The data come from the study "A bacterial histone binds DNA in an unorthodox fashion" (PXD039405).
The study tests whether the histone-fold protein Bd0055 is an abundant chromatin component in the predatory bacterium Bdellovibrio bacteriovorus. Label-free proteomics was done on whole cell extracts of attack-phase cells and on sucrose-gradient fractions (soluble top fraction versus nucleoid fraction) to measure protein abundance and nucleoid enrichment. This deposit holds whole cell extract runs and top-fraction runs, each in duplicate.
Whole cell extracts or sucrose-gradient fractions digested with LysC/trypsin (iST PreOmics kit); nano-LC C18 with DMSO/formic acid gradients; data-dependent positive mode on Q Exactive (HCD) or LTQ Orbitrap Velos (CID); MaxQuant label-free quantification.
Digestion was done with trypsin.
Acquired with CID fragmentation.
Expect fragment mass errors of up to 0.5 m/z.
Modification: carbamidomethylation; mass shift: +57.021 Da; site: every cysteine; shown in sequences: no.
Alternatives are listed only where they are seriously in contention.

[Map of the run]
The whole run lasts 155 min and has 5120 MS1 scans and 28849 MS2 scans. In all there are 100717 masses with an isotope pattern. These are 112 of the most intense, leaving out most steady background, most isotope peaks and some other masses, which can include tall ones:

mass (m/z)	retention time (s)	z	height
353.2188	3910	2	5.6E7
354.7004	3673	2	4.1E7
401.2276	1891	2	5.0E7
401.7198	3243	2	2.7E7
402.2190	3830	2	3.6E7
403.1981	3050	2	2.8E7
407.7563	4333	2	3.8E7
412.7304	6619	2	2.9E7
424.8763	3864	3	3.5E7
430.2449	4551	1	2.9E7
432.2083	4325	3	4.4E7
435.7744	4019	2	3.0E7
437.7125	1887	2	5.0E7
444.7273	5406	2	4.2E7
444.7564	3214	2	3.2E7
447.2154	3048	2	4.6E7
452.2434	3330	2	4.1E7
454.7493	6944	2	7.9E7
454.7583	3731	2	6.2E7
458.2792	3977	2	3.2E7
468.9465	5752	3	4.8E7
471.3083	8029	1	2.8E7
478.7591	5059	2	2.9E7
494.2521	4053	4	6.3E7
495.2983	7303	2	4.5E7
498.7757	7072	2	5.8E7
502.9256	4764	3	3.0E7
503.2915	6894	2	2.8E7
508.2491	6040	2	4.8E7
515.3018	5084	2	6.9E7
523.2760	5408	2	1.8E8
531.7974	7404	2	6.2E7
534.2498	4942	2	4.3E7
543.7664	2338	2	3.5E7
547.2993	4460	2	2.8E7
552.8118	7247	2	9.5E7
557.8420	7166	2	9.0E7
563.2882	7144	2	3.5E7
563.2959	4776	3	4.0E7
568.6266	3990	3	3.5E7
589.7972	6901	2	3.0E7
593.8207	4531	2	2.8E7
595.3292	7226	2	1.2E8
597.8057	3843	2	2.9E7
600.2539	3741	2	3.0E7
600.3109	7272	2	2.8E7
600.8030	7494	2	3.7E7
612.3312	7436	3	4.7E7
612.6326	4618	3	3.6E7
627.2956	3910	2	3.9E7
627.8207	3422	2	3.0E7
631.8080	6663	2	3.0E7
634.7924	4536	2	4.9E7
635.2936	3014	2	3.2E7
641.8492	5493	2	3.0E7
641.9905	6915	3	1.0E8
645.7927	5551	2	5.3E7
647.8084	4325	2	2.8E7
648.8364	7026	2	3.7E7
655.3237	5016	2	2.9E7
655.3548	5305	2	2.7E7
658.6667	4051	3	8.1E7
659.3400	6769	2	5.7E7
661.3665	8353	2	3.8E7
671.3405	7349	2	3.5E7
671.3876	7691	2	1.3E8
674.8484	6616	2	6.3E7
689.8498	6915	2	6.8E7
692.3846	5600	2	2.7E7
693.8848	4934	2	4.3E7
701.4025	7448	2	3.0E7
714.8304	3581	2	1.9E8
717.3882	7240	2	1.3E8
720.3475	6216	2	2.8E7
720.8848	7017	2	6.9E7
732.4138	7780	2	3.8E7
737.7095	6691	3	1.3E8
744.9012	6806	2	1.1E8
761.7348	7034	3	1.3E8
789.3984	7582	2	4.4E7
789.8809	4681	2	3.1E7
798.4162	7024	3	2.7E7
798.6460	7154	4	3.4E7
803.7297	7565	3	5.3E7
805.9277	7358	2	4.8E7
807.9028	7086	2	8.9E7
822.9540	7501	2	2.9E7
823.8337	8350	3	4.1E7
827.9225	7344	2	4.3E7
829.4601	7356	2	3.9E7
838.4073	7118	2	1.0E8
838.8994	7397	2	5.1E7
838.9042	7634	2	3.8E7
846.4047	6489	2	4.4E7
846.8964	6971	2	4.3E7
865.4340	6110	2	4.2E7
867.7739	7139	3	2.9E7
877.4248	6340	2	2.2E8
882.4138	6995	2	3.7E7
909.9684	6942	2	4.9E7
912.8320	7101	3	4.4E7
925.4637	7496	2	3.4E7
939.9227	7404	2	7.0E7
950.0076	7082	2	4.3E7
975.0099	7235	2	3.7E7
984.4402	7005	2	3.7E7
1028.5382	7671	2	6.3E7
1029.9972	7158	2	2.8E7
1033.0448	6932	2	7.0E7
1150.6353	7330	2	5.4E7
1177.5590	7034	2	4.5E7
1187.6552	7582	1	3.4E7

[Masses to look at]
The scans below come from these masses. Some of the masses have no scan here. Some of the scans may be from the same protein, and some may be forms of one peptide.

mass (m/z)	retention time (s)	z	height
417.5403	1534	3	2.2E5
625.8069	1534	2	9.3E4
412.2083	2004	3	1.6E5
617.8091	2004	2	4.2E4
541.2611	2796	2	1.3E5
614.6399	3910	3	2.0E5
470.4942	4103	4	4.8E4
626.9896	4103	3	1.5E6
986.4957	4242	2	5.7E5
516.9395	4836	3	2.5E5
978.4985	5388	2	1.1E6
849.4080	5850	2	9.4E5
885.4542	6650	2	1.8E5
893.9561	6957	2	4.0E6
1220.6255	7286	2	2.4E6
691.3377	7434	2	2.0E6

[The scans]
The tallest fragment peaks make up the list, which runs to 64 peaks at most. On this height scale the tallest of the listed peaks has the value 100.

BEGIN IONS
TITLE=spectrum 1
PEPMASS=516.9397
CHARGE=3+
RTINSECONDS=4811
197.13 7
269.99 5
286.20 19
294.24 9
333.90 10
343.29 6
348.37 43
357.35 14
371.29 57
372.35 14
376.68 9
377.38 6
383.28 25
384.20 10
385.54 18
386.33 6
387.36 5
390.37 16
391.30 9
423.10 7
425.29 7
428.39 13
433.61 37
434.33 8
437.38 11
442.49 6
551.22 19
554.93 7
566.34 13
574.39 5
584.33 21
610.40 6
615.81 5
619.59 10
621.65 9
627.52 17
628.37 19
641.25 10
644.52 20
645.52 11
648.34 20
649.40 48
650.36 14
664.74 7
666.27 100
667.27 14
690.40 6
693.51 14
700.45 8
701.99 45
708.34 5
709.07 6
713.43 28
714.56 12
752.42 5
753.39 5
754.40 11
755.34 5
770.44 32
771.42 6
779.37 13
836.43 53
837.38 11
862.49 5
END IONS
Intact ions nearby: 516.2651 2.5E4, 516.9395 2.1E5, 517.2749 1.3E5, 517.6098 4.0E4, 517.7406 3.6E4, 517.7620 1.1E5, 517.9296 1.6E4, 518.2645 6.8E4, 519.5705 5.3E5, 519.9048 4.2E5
Interpreted peaks: 294.24 -> y2+ +FK, 423.10 -> y3+ +E, 551.22 -> y4+ +Q, 666.27 -> y5+ +D, 779.37 -> y6+ +L, 390.37 -> y6++, 836.43 -> y7+ +G, 383.28 -> b3+ +RIL, 584.33 -> b5+ +NS, 713.43 -> b6+ +E, 357.35 -> b6++, 770.44 -> b7+ +G, 442.49 -> b8++ +L, 628.37 -> b11++ +DQE, 701.99 -> b12++ +F, 648.34 -> y5-H2O+, 566.34 -> b5-H2O+, 348.37 -> b6-H2O++, 752.42 -> b7-H2O+, 753.39 -> b7-NH3+, 376.68 -> b7-H2O++, 554.93 -> b10-H2O++, 667.27 -> y5+ isotope, 714.56 -> b6+ isotope, 771.42 -> b7+ isotope, 837.38 -> y7+ isotope
Peptide: RILNSEGLDQEFK, probability 99%

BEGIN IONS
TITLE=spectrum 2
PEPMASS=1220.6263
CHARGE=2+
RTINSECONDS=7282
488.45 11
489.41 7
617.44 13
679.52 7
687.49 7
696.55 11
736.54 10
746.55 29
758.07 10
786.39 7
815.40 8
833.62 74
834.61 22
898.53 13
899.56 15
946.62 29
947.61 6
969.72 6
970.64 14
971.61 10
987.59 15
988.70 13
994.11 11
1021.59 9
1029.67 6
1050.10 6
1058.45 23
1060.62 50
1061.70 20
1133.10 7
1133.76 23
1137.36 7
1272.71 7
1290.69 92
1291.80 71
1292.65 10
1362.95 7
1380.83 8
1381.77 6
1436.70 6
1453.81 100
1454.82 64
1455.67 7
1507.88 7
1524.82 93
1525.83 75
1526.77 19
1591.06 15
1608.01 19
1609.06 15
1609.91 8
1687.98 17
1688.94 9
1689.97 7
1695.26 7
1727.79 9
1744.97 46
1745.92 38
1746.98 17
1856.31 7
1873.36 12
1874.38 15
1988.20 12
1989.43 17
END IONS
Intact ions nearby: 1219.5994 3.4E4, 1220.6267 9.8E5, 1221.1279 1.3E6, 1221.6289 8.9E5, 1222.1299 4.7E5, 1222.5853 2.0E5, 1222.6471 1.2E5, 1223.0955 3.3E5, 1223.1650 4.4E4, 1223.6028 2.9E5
Interpreted peaks: 488.45 -> y4+, 617.44 -> y5+ +E, 746.55 -> y6+ +E, 833.62 -> y7+ +S, 946.62 -> y8+ +L, 1060.62 -> y9+ +N, 1290.69 -> y11+ +TE, 1453.81 -> y12+ +Y, 1524.82 -> y13+ +A, 1687.98 -> y14+ +Y, 1744.97 -> y15+ +G, 994.11 -> y17++ +NQ, 1029.67 -> y18++ +A, 696.55 -> b7+, 987.59 -> b10+ +GYA, 1380.83 -> b13+ +YTE, 1608.01 -> b15+ +NL, 1272.71 -> y11-H2O+, 1436.70 -> y12-NH3+, 1507.88 -> y13-NH3+, 679.52 -> b7-NH3+, 736.54 -> b8-NH3+, 898.53 -> b9-H2O+, 899.56 -> b9-NH3+, 969.72 -> b10-H2O+, 970.64 -> b10-NH3+, 1362.95 -> b13-H2O+, 834.61 -> y7+ isotope, 947.61 -> y8+ isotope, 971.61 -> b10-NH3+ isotope, 1061.70 -> y9+ isotope, 1291.80 -> y11+ isotope, 1381.77 -> b13+ isotope, 1454.82 -> y12+ isotope, 1525.83 -> y13+ isotope, 1609.06 -> b15+ isotope, 1688.94 -> y14+ isotope, 1745.92 -> y15+ isotope
Peptide: VILGANQGYAYTENLSEESLLR, probability 99%

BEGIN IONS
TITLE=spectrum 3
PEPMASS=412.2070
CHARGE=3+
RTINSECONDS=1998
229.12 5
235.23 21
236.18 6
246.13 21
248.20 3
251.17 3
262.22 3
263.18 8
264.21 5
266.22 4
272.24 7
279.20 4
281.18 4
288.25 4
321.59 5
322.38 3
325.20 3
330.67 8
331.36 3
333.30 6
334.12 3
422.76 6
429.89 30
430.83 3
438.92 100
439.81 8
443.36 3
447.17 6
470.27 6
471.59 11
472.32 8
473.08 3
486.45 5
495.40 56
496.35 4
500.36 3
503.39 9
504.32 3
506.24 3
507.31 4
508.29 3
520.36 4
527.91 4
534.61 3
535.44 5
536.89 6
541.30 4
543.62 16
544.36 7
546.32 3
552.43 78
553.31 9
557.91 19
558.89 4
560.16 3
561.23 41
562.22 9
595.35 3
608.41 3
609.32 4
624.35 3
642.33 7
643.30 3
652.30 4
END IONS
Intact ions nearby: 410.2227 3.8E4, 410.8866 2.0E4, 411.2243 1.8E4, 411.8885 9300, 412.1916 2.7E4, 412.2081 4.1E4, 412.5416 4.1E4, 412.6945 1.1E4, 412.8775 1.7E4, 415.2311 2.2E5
Interpreted peaks: 333.30 -> y3+ +ASR, 470.27 -> y4+ +H, 541.30 -> y5+ +A, 642.33 -> y6+ +T, 438.92 -> y8++ +PH, 495.40 -> y9++ +L, 552.43 -> y10++ +N, 246.13 -> b2+ +MN, 429.89 -> y8-H2O++, 643.30 -> y6+ isotope
Peptide: MNLPHTAHASR, probability 99%

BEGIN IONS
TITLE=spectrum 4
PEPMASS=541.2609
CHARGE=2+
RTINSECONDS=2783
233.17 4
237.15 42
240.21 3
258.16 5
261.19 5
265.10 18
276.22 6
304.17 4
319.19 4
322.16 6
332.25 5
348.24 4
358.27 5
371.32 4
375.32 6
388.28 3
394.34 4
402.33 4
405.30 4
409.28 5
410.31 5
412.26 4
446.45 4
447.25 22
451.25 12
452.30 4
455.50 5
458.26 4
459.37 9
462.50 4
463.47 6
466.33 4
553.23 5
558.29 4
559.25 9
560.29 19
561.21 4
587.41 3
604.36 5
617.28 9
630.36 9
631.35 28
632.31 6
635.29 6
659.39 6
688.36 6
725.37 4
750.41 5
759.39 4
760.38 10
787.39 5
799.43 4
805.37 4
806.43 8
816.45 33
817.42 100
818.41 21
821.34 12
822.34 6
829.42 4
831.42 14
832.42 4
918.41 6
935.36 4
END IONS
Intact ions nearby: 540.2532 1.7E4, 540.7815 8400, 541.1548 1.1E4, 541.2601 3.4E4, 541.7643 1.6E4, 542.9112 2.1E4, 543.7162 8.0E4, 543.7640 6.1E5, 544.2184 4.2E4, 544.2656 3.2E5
Interpreted peaks: 332.25 -> y3+ +NAK, 447.25 -> y4+ +N[+0.9840], 560.29 -> y5+ +L, 631.35 -> y6+ +A, 760.38 -> y7+ +E, 817.42 -> y8+ +G, 265.10 -> b2+ +TY, 322.16 -> b3+ +G, 451.25 -> b4+ +E, 635.29 -> b6+ +AL, 750.41 -> b7+ +N[+0.9840], 935.36 -> b9+ +NA, 799.43 -> y8-H2O+, 304.17 -> b3-H2O+, 617.28 -> b6-H2O+, 918.41 -> b9-NH3+, 237.15 -> a2+, 452.30 -> b4+ isotope, 561.21 -> y5+ isotope, 632.31 -> y6+ isotope, 818.41 -> y8+ isotope
Peptide: TYGEALN[+0.9840]NAK, probability 98%

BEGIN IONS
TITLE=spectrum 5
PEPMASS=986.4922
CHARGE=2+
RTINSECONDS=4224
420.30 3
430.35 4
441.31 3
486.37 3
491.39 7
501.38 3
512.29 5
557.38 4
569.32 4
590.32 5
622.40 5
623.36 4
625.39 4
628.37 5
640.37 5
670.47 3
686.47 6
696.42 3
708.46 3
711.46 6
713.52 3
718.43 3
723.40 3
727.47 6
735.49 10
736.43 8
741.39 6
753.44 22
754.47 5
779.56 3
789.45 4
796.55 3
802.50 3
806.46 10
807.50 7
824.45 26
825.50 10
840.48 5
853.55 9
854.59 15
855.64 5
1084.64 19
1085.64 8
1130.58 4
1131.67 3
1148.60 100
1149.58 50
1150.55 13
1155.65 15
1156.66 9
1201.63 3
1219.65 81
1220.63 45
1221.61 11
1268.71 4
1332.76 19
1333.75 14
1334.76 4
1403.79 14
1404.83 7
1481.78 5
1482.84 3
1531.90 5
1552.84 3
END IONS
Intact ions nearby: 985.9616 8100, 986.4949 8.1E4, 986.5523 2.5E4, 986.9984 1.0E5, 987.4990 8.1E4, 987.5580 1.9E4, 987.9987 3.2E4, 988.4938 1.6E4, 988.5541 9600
Interpreted peaks: 420.30 -> y4+, 491.39 -> y5+ +A, 590.32 -> y6+ +V, 1148.60 -> y11+, 1219.65 -> y12+ +A, 1332.76 -> y13+ +I, 1403.79 -> y14+ +A, 1531.90 -> y15+ +Q, 441.31 -> b5+, 569.32 -> b6+ +Q, 640.37 -> b7+ +A, 753.44 -> b8+ +I, 824.45 -> b9+ +A, 1481.78 -> b15+, 1552.84 -> b16+ +A, 1130.58 -> y11-H2O+, 1201.63 -> y12-H2O+, 622.40 -> b7-H2O+, 735.49 -> b8-H2O+, 806.46 -> b9-H2O+, 796.55 -> a9+, 754.47 -> b8+ isotope, 825.50 -> b9+ isotope, 1149.58 -> y11+ isotope, 1220.63 -> y12+ isotope, 1333.75 -> y13+ isotope, 1404.83 -> y14+ isotope, 1482.84 -> b15+ isotope
Peptide: GPASQQAIAPTNM[+15.9949]VVATGDK, probability 90%

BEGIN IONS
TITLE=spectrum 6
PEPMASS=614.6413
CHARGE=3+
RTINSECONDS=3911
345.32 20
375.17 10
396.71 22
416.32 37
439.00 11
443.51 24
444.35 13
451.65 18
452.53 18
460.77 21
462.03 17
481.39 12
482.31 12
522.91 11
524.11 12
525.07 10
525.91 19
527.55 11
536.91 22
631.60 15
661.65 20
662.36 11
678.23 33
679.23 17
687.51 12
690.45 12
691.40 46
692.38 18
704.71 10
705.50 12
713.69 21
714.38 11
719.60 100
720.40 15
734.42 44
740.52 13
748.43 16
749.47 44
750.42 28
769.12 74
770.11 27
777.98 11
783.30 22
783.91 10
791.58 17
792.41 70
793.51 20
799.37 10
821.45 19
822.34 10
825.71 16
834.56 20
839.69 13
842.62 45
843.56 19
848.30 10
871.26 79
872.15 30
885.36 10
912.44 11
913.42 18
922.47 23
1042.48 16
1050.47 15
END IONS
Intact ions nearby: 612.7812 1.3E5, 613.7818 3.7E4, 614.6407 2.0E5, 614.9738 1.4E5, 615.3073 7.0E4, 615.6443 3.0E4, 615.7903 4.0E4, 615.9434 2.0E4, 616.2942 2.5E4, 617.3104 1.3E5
Interpreted peaks: 345.32 -> y3+ +GLR, 416.32 -> y4+ +A, 691.40 -> y6+ +QM[+15.9949], 792.41 -> y7+ +T, 460.77 -> y8++ +Q, 734.42 -> b6+, 821.45 -> b7+ +S, 922.47 -> b8+ +T, 462.03 -> b8++, 1050.47 -> b9+ +Q, 525.91 -> b9++, 749.47 -> b13++, 777.98 -> b14++ +G, 834.56 -> b15++ +L, 769.12 -> b14-H2O++, 692.38 -> y6+ isotope, 793.51 -> y7+ isotope, 822.34 -> b7+ isotope
Peptide: KLESFESTQTQM[+15.9949]AGLR, probability 99%

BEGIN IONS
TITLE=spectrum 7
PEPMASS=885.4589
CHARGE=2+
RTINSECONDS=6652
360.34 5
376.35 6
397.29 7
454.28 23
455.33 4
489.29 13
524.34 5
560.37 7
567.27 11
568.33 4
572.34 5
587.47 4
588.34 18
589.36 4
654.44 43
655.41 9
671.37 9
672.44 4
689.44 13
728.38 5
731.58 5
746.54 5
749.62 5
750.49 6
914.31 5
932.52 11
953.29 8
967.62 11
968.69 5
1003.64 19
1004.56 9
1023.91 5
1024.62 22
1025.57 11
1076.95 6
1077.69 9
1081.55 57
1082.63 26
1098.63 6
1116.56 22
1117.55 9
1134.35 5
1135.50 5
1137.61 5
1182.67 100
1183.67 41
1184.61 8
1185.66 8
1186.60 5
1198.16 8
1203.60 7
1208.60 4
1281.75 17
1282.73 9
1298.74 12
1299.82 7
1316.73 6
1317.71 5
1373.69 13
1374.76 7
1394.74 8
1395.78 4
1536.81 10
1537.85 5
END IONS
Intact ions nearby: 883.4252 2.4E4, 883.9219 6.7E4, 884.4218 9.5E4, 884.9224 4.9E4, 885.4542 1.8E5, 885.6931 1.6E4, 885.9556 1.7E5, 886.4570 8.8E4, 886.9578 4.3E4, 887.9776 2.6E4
Interpreted peaks: 397.29 -> y3+ +YSK, 454.28 -> y4+ +G, 567.27 -> y5+ +I, 654.44 -> y6+ +S, 967.62 -> y9+ +EAL, 1024.62 -> y10+ +G, 1081.55 -> y11+ +G, 1182.67 -> y12+ +T, 1281.75 -> y13+ +V, 1394.74 -> y14+ +L, 376.35 -> b3+ +VEM[+15.9949], 489.29 -> b4+ +L, 588.34 -> b5+ +V, 689.44 -> b6+ +T, 746.54 -> b7+ +G, 932.52 -> b9+ +GE, 1003.64 -> b10+ +A, 1116.56 -> b11+ +L, 1203.60 -> b12+ +S, 1316.73 -> b13+ +I, 1373.69 -> b14+ +G, 1536.81 -> b15+ +Y, 750.49 -> y7-NH3+, 671.37 -> b6-H2O+, 728.38 -> b7-H2O+, 1098.63 -> b11-H2O+, 1185.66 -> b12-H2O+, 1298.74 -> b13-H2O+, 560.37 -> a5+, 455.33 -> y4+ isotope, 568.33 -> y5+ isotope, 589.36 -> b5+ isotope, 655.41 -> y6+ isotope, 968.69 -> y9+ isotope, 1004.56 -> b10+ isotope, 1025.57 -> y10+ isotope, 1082.63 -> y11+ isotope, 1117.55 -> b11+ isotope, 1183.67 -> y12+ isotope, 1186.60 -> b12-H2O+ isotope, 1282.73 -> y13+ isotope, 1299.82 -> b13-H2O+ isotope, 1317.71 -> b13+ isotope, 1374.76 -> b14+ isotope, 1395.78 -> y14+ isotope, 1537.85 -> b15+ isotope
Peptide: VEM[+15.9949]LVTGGEALSIGYSK, probability 99%

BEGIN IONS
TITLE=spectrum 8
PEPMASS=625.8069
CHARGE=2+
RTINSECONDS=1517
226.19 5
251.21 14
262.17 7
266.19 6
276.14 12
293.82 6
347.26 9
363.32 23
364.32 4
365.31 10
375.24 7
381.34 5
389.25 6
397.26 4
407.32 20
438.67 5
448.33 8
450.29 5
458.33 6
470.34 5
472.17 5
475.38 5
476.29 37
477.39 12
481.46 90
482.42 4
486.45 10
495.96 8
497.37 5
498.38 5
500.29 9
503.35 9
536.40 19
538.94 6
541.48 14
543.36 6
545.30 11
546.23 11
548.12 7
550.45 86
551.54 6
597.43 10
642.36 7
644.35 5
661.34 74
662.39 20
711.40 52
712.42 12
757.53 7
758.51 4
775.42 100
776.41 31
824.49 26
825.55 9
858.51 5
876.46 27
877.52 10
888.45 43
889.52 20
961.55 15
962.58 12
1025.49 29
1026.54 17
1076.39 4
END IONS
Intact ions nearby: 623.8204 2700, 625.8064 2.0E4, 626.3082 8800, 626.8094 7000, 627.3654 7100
Interpreted peaks: 450.29 -> y3+ +QM[+15.9949]R, 661.34 -> y5+ +PN, 775.42 -> y6+ +N, 888.45 -> y7+ +I, 1025.49 -> y8+ +H, 226.19 -> b2+ +PQ, 363.32 -> b3+ +H, 476.29 -> b4+ +I, 1076.39 -> b9+, 644.35 -> y5-NH3+, 458.33 -> b4-H2O+, 448.33 -> a4+, 364.32 -> b3+ isotope, 477.39 -> b4+ isotope, 662.39 -> y5+ isotope, 776.41 -> y6+ isotope, 889.52 -> y7+ isotope, 1026.54 -> y8+ isotope
Peptide: PQHINPNQM[+15.9949]R, probability 90%

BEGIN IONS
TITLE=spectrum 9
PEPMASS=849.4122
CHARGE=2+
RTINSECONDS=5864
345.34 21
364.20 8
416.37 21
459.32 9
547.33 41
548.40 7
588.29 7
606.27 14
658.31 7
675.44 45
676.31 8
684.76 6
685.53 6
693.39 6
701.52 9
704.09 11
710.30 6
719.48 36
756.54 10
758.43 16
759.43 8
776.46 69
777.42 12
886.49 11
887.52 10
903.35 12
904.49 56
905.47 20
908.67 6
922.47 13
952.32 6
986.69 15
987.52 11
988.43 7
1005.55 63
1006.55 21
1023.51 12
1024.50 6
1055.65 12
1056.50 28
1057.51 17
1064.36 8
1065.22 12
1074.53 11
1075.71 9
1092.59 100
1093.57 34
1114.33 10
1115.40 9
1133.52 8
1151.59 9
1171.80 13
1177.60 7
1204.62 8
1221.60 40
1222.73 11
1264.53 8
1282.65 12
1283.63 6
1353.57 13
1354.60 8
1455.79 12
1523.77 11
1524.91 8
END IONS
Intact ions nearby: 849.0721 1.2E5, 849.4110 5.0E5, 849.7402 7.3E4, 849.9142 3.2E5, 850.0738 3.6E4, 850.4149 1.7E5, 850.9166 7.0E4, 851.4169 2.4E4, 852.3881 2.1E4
Compared with scan 6, the neutral mass is about 144.09 Da lighter. The peaks in common include that scan's y3+ and y4+. Moved by the same mass: that scan's y6+ to 547.33 (y5+ here).
Interpreted peaks: 345.34 -> y3+ +GLR, 416.37 -> y4+ +A, 547.33 -> y5+ +M, 675.44 -> y6+ +Q, 776.46 -> y7+ +T, 904.49 -> y8+ +Q, 1005.55 -> y9+ +T, 1092.59 -> y10+ +S, 1221.60 -> y11+ +E, 684.76 -> y12++ +F, 1455.79 -> y13+ +S, 606.27 -> b5+, 693.39 -> b6+ +S, 922.47 -> b8+ +TQ, 1023.51 -> b9+ +T, 1151.59 -> b10+ +Q, 1282.65 -> b11+ +M, 1353.57 -> b12+ +A, 1523.77 -> b14+ +GL, 658.31 -> y6-NH3+, 758.43 -> y7-H2O+, 886.49 -> y8-H2O+, 1074.53 -> y10-H2O+, 1204.62 -> y11-NH3+, 719.48 -> y13-H2O++, 459.32 -> b4-H2O+, 588.29 -> b5-H2O+, 1133.52 -> b10-H2O+, 1264.53 -> b11-H2O+, 548.40 -> y5+ isotope, 676.31 -> y6+ isotope, 777.42 -> y7+ isotope, 1006.55 -> y9+ isotope, 1024.50 -> b9+ isotope, 1075.71 -> y10-H2O+ isotope, 1093.57 -> y10+ isotope, 1222.73 -> y11+ isotope, 1283.63 -> b11+ isotope, 1354.60 -> b12+ isotope, 1524.91 -> b14+ isotope
Peptide: LESFESTQTQMAGLR, probability 99%

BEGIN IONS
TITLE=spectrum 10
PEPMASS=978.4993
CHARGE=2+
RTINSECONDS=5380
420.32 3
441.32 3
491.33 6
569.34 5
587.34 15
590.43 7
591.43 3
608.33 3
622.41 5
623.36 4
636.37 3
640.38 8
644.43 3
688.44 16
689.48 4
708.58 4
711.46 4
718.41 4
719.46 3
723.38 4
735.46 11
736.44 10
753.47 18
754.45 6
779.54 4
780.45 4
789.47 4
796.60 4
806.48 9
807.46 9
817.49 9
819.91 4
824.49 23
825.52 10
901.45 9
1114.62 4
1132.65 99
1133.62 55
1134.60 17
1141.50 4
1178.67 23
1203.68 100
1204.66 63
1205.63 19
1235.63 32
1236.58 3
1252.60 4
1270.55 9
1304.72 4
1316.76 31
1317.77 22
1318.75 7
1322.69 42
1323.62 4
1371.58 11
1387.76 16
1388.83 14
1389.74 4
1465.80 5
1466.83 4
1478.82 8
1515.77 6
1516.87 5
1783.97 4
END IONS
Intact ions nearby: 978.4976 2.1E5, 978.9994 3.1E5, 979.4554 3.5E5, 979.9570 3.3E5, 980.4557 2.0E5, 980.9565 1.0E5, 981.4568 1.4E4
Compared with scan 5, the neutral mass is about 15.99 Da lighter. The peaks in common include scan 5's b5+, b6+, b7+, b8+, b9+, y4+, y5+ and y6+. Shifted by that mass: that scan's b15+ to 1465.80, y11+ to 1132.65, y12+ to 1203.68, y13+ to 1316.76, y14+ to 1387.76.
Interpreted peaks: 420.32 -> y4+, 491.33 -> y5+ +A, 590.43 -> y6+ +V, 689.48 -> y7+ +V, 1132.65 -> y11+, 1203.68 -> y12+ +A, 1316.76 -> y13+ +I, 1387.76 -> y14+ +A, 1515.77 -> y15+ +Q, 901.45 -> y18++ +ASQ, 441.32 -> b5+, 569.34 -> b6+ +Q, 640.38 -> b7+ +A, 753.47 -> b8+ +I, 824.49 -> b9+ +A, 1465.80 -> b15+, 1114.62 -> y11-H2O+, 1783.97 -> y18-H2O+, 622.41 -> b7-H2O+, 735.46 -> b8-H2O+, 806.48 -> b9-H2O+, 807.46 -> b9-NH3+, 796.60 -> a9+, 591.43 -> y6+ isotope, 754.45 -> b8+ isotope, 825.52 -> b9+ isotope, 1133.62 -> y11+ isotope, 1204.66 -> y12+ isotope, 1317.77 -> y13+ isotope, 1388.83 -> y14+ isotope, 1466.83 -> b15+ isotope, 1516.87 -> y15+ isotope
Peptide: GPASQQAIAPTNMVVATGDK, probability 99%

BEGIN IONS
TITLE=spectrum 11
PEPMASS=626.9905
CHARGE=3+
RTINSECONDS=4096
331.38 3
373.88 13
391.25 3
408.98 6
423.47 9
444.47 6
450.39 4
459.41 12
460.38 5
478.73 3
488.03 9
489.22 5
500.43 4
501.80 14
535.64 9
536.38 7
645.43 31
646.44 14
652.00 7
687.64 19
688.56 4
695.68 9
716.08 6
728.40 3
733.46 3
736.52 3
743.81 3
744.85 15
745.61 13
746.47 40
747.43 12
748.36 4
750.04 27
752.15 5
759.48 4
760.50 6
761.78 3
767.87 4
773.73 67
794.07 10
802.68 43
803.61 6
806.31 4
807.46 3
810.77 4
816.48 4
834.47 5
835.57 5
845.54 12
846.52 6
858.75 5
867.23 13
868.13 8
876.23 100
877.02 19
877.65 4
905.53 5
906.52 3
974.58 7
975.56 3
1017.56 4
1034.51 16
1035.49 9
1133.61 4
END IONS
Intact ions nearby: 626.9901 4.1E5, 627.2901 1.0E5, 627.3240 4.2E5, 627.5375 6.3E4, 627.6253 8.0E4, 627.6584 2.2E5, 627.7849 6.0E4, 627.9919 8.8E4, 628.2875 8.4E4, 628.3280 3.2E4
Interpreted peaks: 459.41 -> y4+, 645.43 -> y6+ +GE, 746.47 -> y7+ +T, 373.88 -> y7++, 845.54 -> y8+ +V, 423.47 -> y8++, 974.58 -> y9+ +E, 488.03 -> y9++, 687.64 -> y13++, 744.85 -> y14++ +D, 802.68 -> y15++ +D, 535.64 -> y15+++, 876.23 -> y16++ +F, 391.25 -> b3+ +KFD, 733.46 -> b6+ +DIN, 834.47 -> b7+ +T, 905.53 -> b8+ +A, 1034.51 -> b9+ +E, 1133.61 -> b10+ +V, 816.48 -> b7-H2O+, 867.23 -> b16++ or y16-H2O++, 747.43 -> y7+ isotope, 846.52 -> y8+ isotope, 906.52 -> b8+ isotope, 975.56 -> y9+ isotope, 1035.49 -> b9+ isotope
Peptide: KFDDINTAEVTGEGVRK, probability 99%

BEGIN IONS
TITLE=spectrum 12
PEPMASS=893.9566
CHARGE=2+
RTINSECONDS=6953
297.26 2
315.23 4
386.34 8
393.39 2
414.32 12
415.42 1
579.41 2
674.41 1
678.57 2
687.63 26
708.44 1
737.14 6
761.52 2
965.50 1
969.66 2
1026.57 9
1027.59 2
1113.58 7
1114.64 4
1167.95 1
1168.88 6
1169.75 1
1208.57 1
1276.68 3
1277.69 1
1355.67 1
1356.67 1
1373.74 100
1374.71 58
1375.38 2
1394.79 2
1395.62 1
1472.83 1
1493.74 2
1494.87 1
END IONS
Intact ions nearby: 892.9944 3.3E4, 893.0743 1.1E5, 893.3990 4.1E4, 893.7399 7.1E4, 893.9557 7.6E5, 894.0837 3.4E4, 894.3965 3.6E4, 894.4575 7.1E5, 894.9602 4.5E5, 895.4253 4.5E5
Interpreted peaks: 579.41 -> y5+, 708.44 -> y6+ +E, 1026.57 -> y9+ +GFN, 1113.58 -> y10+ +S, 1276.68 -> y11+ +Y, 1373.74 -> y12+ +P, 687.63 -> y12++, 737.14 -> y13++ +V, 315.23 -> b3+ +VTN, 414.32 -> b4+ +V, 674.41 -> b6+ +PY, 965.50 -> b9+ +SGF, 1208.57 -> b11+ +NE, 1493.74 -> b14+ +SVV, 297.26 -> b3-H2O+, 386.34 -> a4+, 415.42 -> b4+ isotope, 1027.59 -> y9+ isotope, 1114.64 -> y10+ isotope, 1374.71 -> y12+ isotope, 1494.87 -> b14+ isotope
Peptide: VTNVPYSGFNESVVFK, probability 99%

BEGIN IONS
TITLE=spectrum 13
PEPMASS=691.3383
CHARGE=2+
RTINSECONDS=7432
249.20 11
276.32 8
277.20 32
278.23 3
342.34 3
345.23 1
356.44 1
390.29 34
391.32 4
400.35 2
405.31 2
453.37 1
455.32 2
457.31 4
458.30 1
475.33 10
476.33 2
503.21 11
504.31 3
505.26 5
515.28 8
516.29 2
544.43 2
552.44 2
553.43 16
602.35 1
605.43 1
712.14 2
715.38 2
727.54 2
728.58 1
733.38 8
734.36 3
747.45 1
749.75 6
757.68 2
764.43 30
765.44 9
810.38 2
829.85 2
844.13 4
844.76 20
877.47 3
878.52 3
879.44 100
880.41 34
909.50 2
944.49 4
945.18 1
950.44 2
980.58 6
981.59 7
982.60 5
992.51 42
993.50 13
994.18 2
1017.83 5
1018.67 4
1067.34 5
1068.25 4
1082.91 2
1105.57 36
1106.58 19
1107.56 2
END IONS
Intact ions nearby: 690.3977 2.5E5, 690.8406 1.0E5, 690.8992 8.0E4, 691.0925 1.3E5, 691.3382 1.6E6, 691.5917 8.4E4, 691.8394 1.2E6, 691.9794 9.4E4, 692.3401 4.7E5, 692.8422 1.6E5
Interpreted peaks: 276.32 -> y2+ +TR, 405.31 -> y3+ +E, 764.43 -> y6+ +DPF, 879.44 -> y7+ +D, 992.51 -> y8+ +L, 1105.57 -> y9+ +L, 553.43 -> y9++, 277.20 -> b2+ +FE, 390.29 -> b3+ +L, 503.21 -> b4+ +L, 733.38 -> b6+ +DD, 1106.58 -> b9+ +PFE, 715.38 -> b6-H2O+, 249.20 -> a2+, 475.33 -> a4+, 391.32 -> b3+ isotope, 504.31 -> b4+ isotope, 734.36 -> b6+ isotope, 765.44 -> y6+ isotope, 880.41 -> y7+ isotope, 993.50 -> y8+ isotope, 1107.56 -> b9+ isotope
Peptide: FELLDDPFETR, probability 50%; FELIDDPFETR, probability 50%
The I/L forms fit the peaks equally well.

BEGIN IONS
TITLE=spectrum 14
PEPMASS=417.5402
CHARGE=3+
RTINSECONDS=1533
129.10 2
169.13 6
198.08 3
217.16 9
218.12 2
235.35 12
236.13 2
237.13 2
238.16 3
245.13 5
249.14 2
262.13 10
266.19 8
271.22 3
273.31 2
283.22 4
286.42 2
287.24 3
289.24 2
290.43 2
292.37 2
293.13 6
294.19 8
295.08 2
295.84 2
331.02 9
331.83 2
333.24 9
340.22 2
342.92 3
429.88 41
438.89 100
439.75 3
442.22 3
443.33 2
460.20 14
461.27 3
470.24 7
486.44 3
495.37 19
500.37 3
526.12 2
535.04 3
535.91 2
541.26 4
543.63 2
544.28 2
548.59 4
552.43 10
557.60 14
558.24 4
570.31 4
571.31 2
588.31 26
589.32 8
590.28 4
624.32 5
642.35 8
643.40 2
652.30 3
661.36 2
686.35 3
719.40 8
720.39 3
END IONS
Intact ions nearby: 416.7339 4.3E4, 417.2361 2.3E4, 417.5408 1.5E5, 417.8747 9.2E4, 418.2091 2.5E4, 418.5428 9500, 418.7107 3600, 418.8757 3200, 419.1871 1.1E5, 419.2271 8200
Relative to scan 3, the neutral mass is about 16.00 Da heavier. Recurring here: scan 3's y3+, y4+, y5+, y6+, y8++ and y10++.
Interpreted peaks: 333.24 -> y3+ +ASR, 470.24 -> y4+ +H, 541.26 -> y5+ +A, 271.22 -> y5++, 642.35 -> y6+ +T, 438.89 -> y8++ +PH, 552.43 -> y10++ +NL, 460.20 -> b8++, 429.88 -> y8-H2O++, 262.13 -> y2+ or b2+, 495.37 -> b9++ or y9++, 643.40 -> y6+ isotope
Peptide: M[+15.9949]NLPHTAHASR, probability 99%

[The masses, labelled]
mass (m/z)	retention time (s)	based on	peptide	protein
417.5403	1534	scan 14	M[+15.9949]NLPHTAHASR	pmbA
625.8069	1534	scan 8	PQHINPNQM[+15.9949]R	-
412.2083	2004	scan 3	MNLPHTAHASR	pmbA
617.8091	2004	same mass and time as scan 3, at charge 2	MNLPHTAHASR	pmbA
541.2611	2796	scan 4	TYGEALN[+0.9840]NAK	pmbA
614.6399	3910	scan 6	KLESFESTQTQM[+15.9949]AGLR	pmbA
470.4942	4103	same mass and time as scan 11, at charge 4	KFDDINTAEVTGEGVRK	pmbA
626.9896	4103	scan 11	KFDDINTAEVTGEGVRK	pmbA
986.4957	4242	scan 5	GPASQQAIAPTNM[+15.9949]VVATGDK	pmbA
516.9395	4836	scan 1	RILNSEGLDQEFK	pmbA
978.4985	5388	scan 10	GPASQQAIAPTNMVVATGDK	pmbA
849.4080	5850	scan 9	LESFESTQTQMAGLR	pmbA
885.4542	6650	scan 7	VEM[+15.9949]LVTGGEALSIGYSK	pmbA
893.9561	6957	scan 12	VTNVPYSGFNESVVFK	pmbA
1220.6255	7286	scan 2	VILGANQGYAYTENLSEESLLR	pmbA
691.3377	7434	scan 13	FELLDDPFETR (I or L uncertain)	pmbA

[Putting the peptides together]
- Scans 1, 2, 3, 4, 5, 6, 7, 9, 10, 11, 12, 13 and 14: 11 peptides of Putative inactivated Zn-dependent peptidase, PMBA ortholog (pmbA, Q6MPA0). These scans cover residues 22-38, 40-87, 140-168, 197-213, 273-283 and 321-351 of its 447 residues.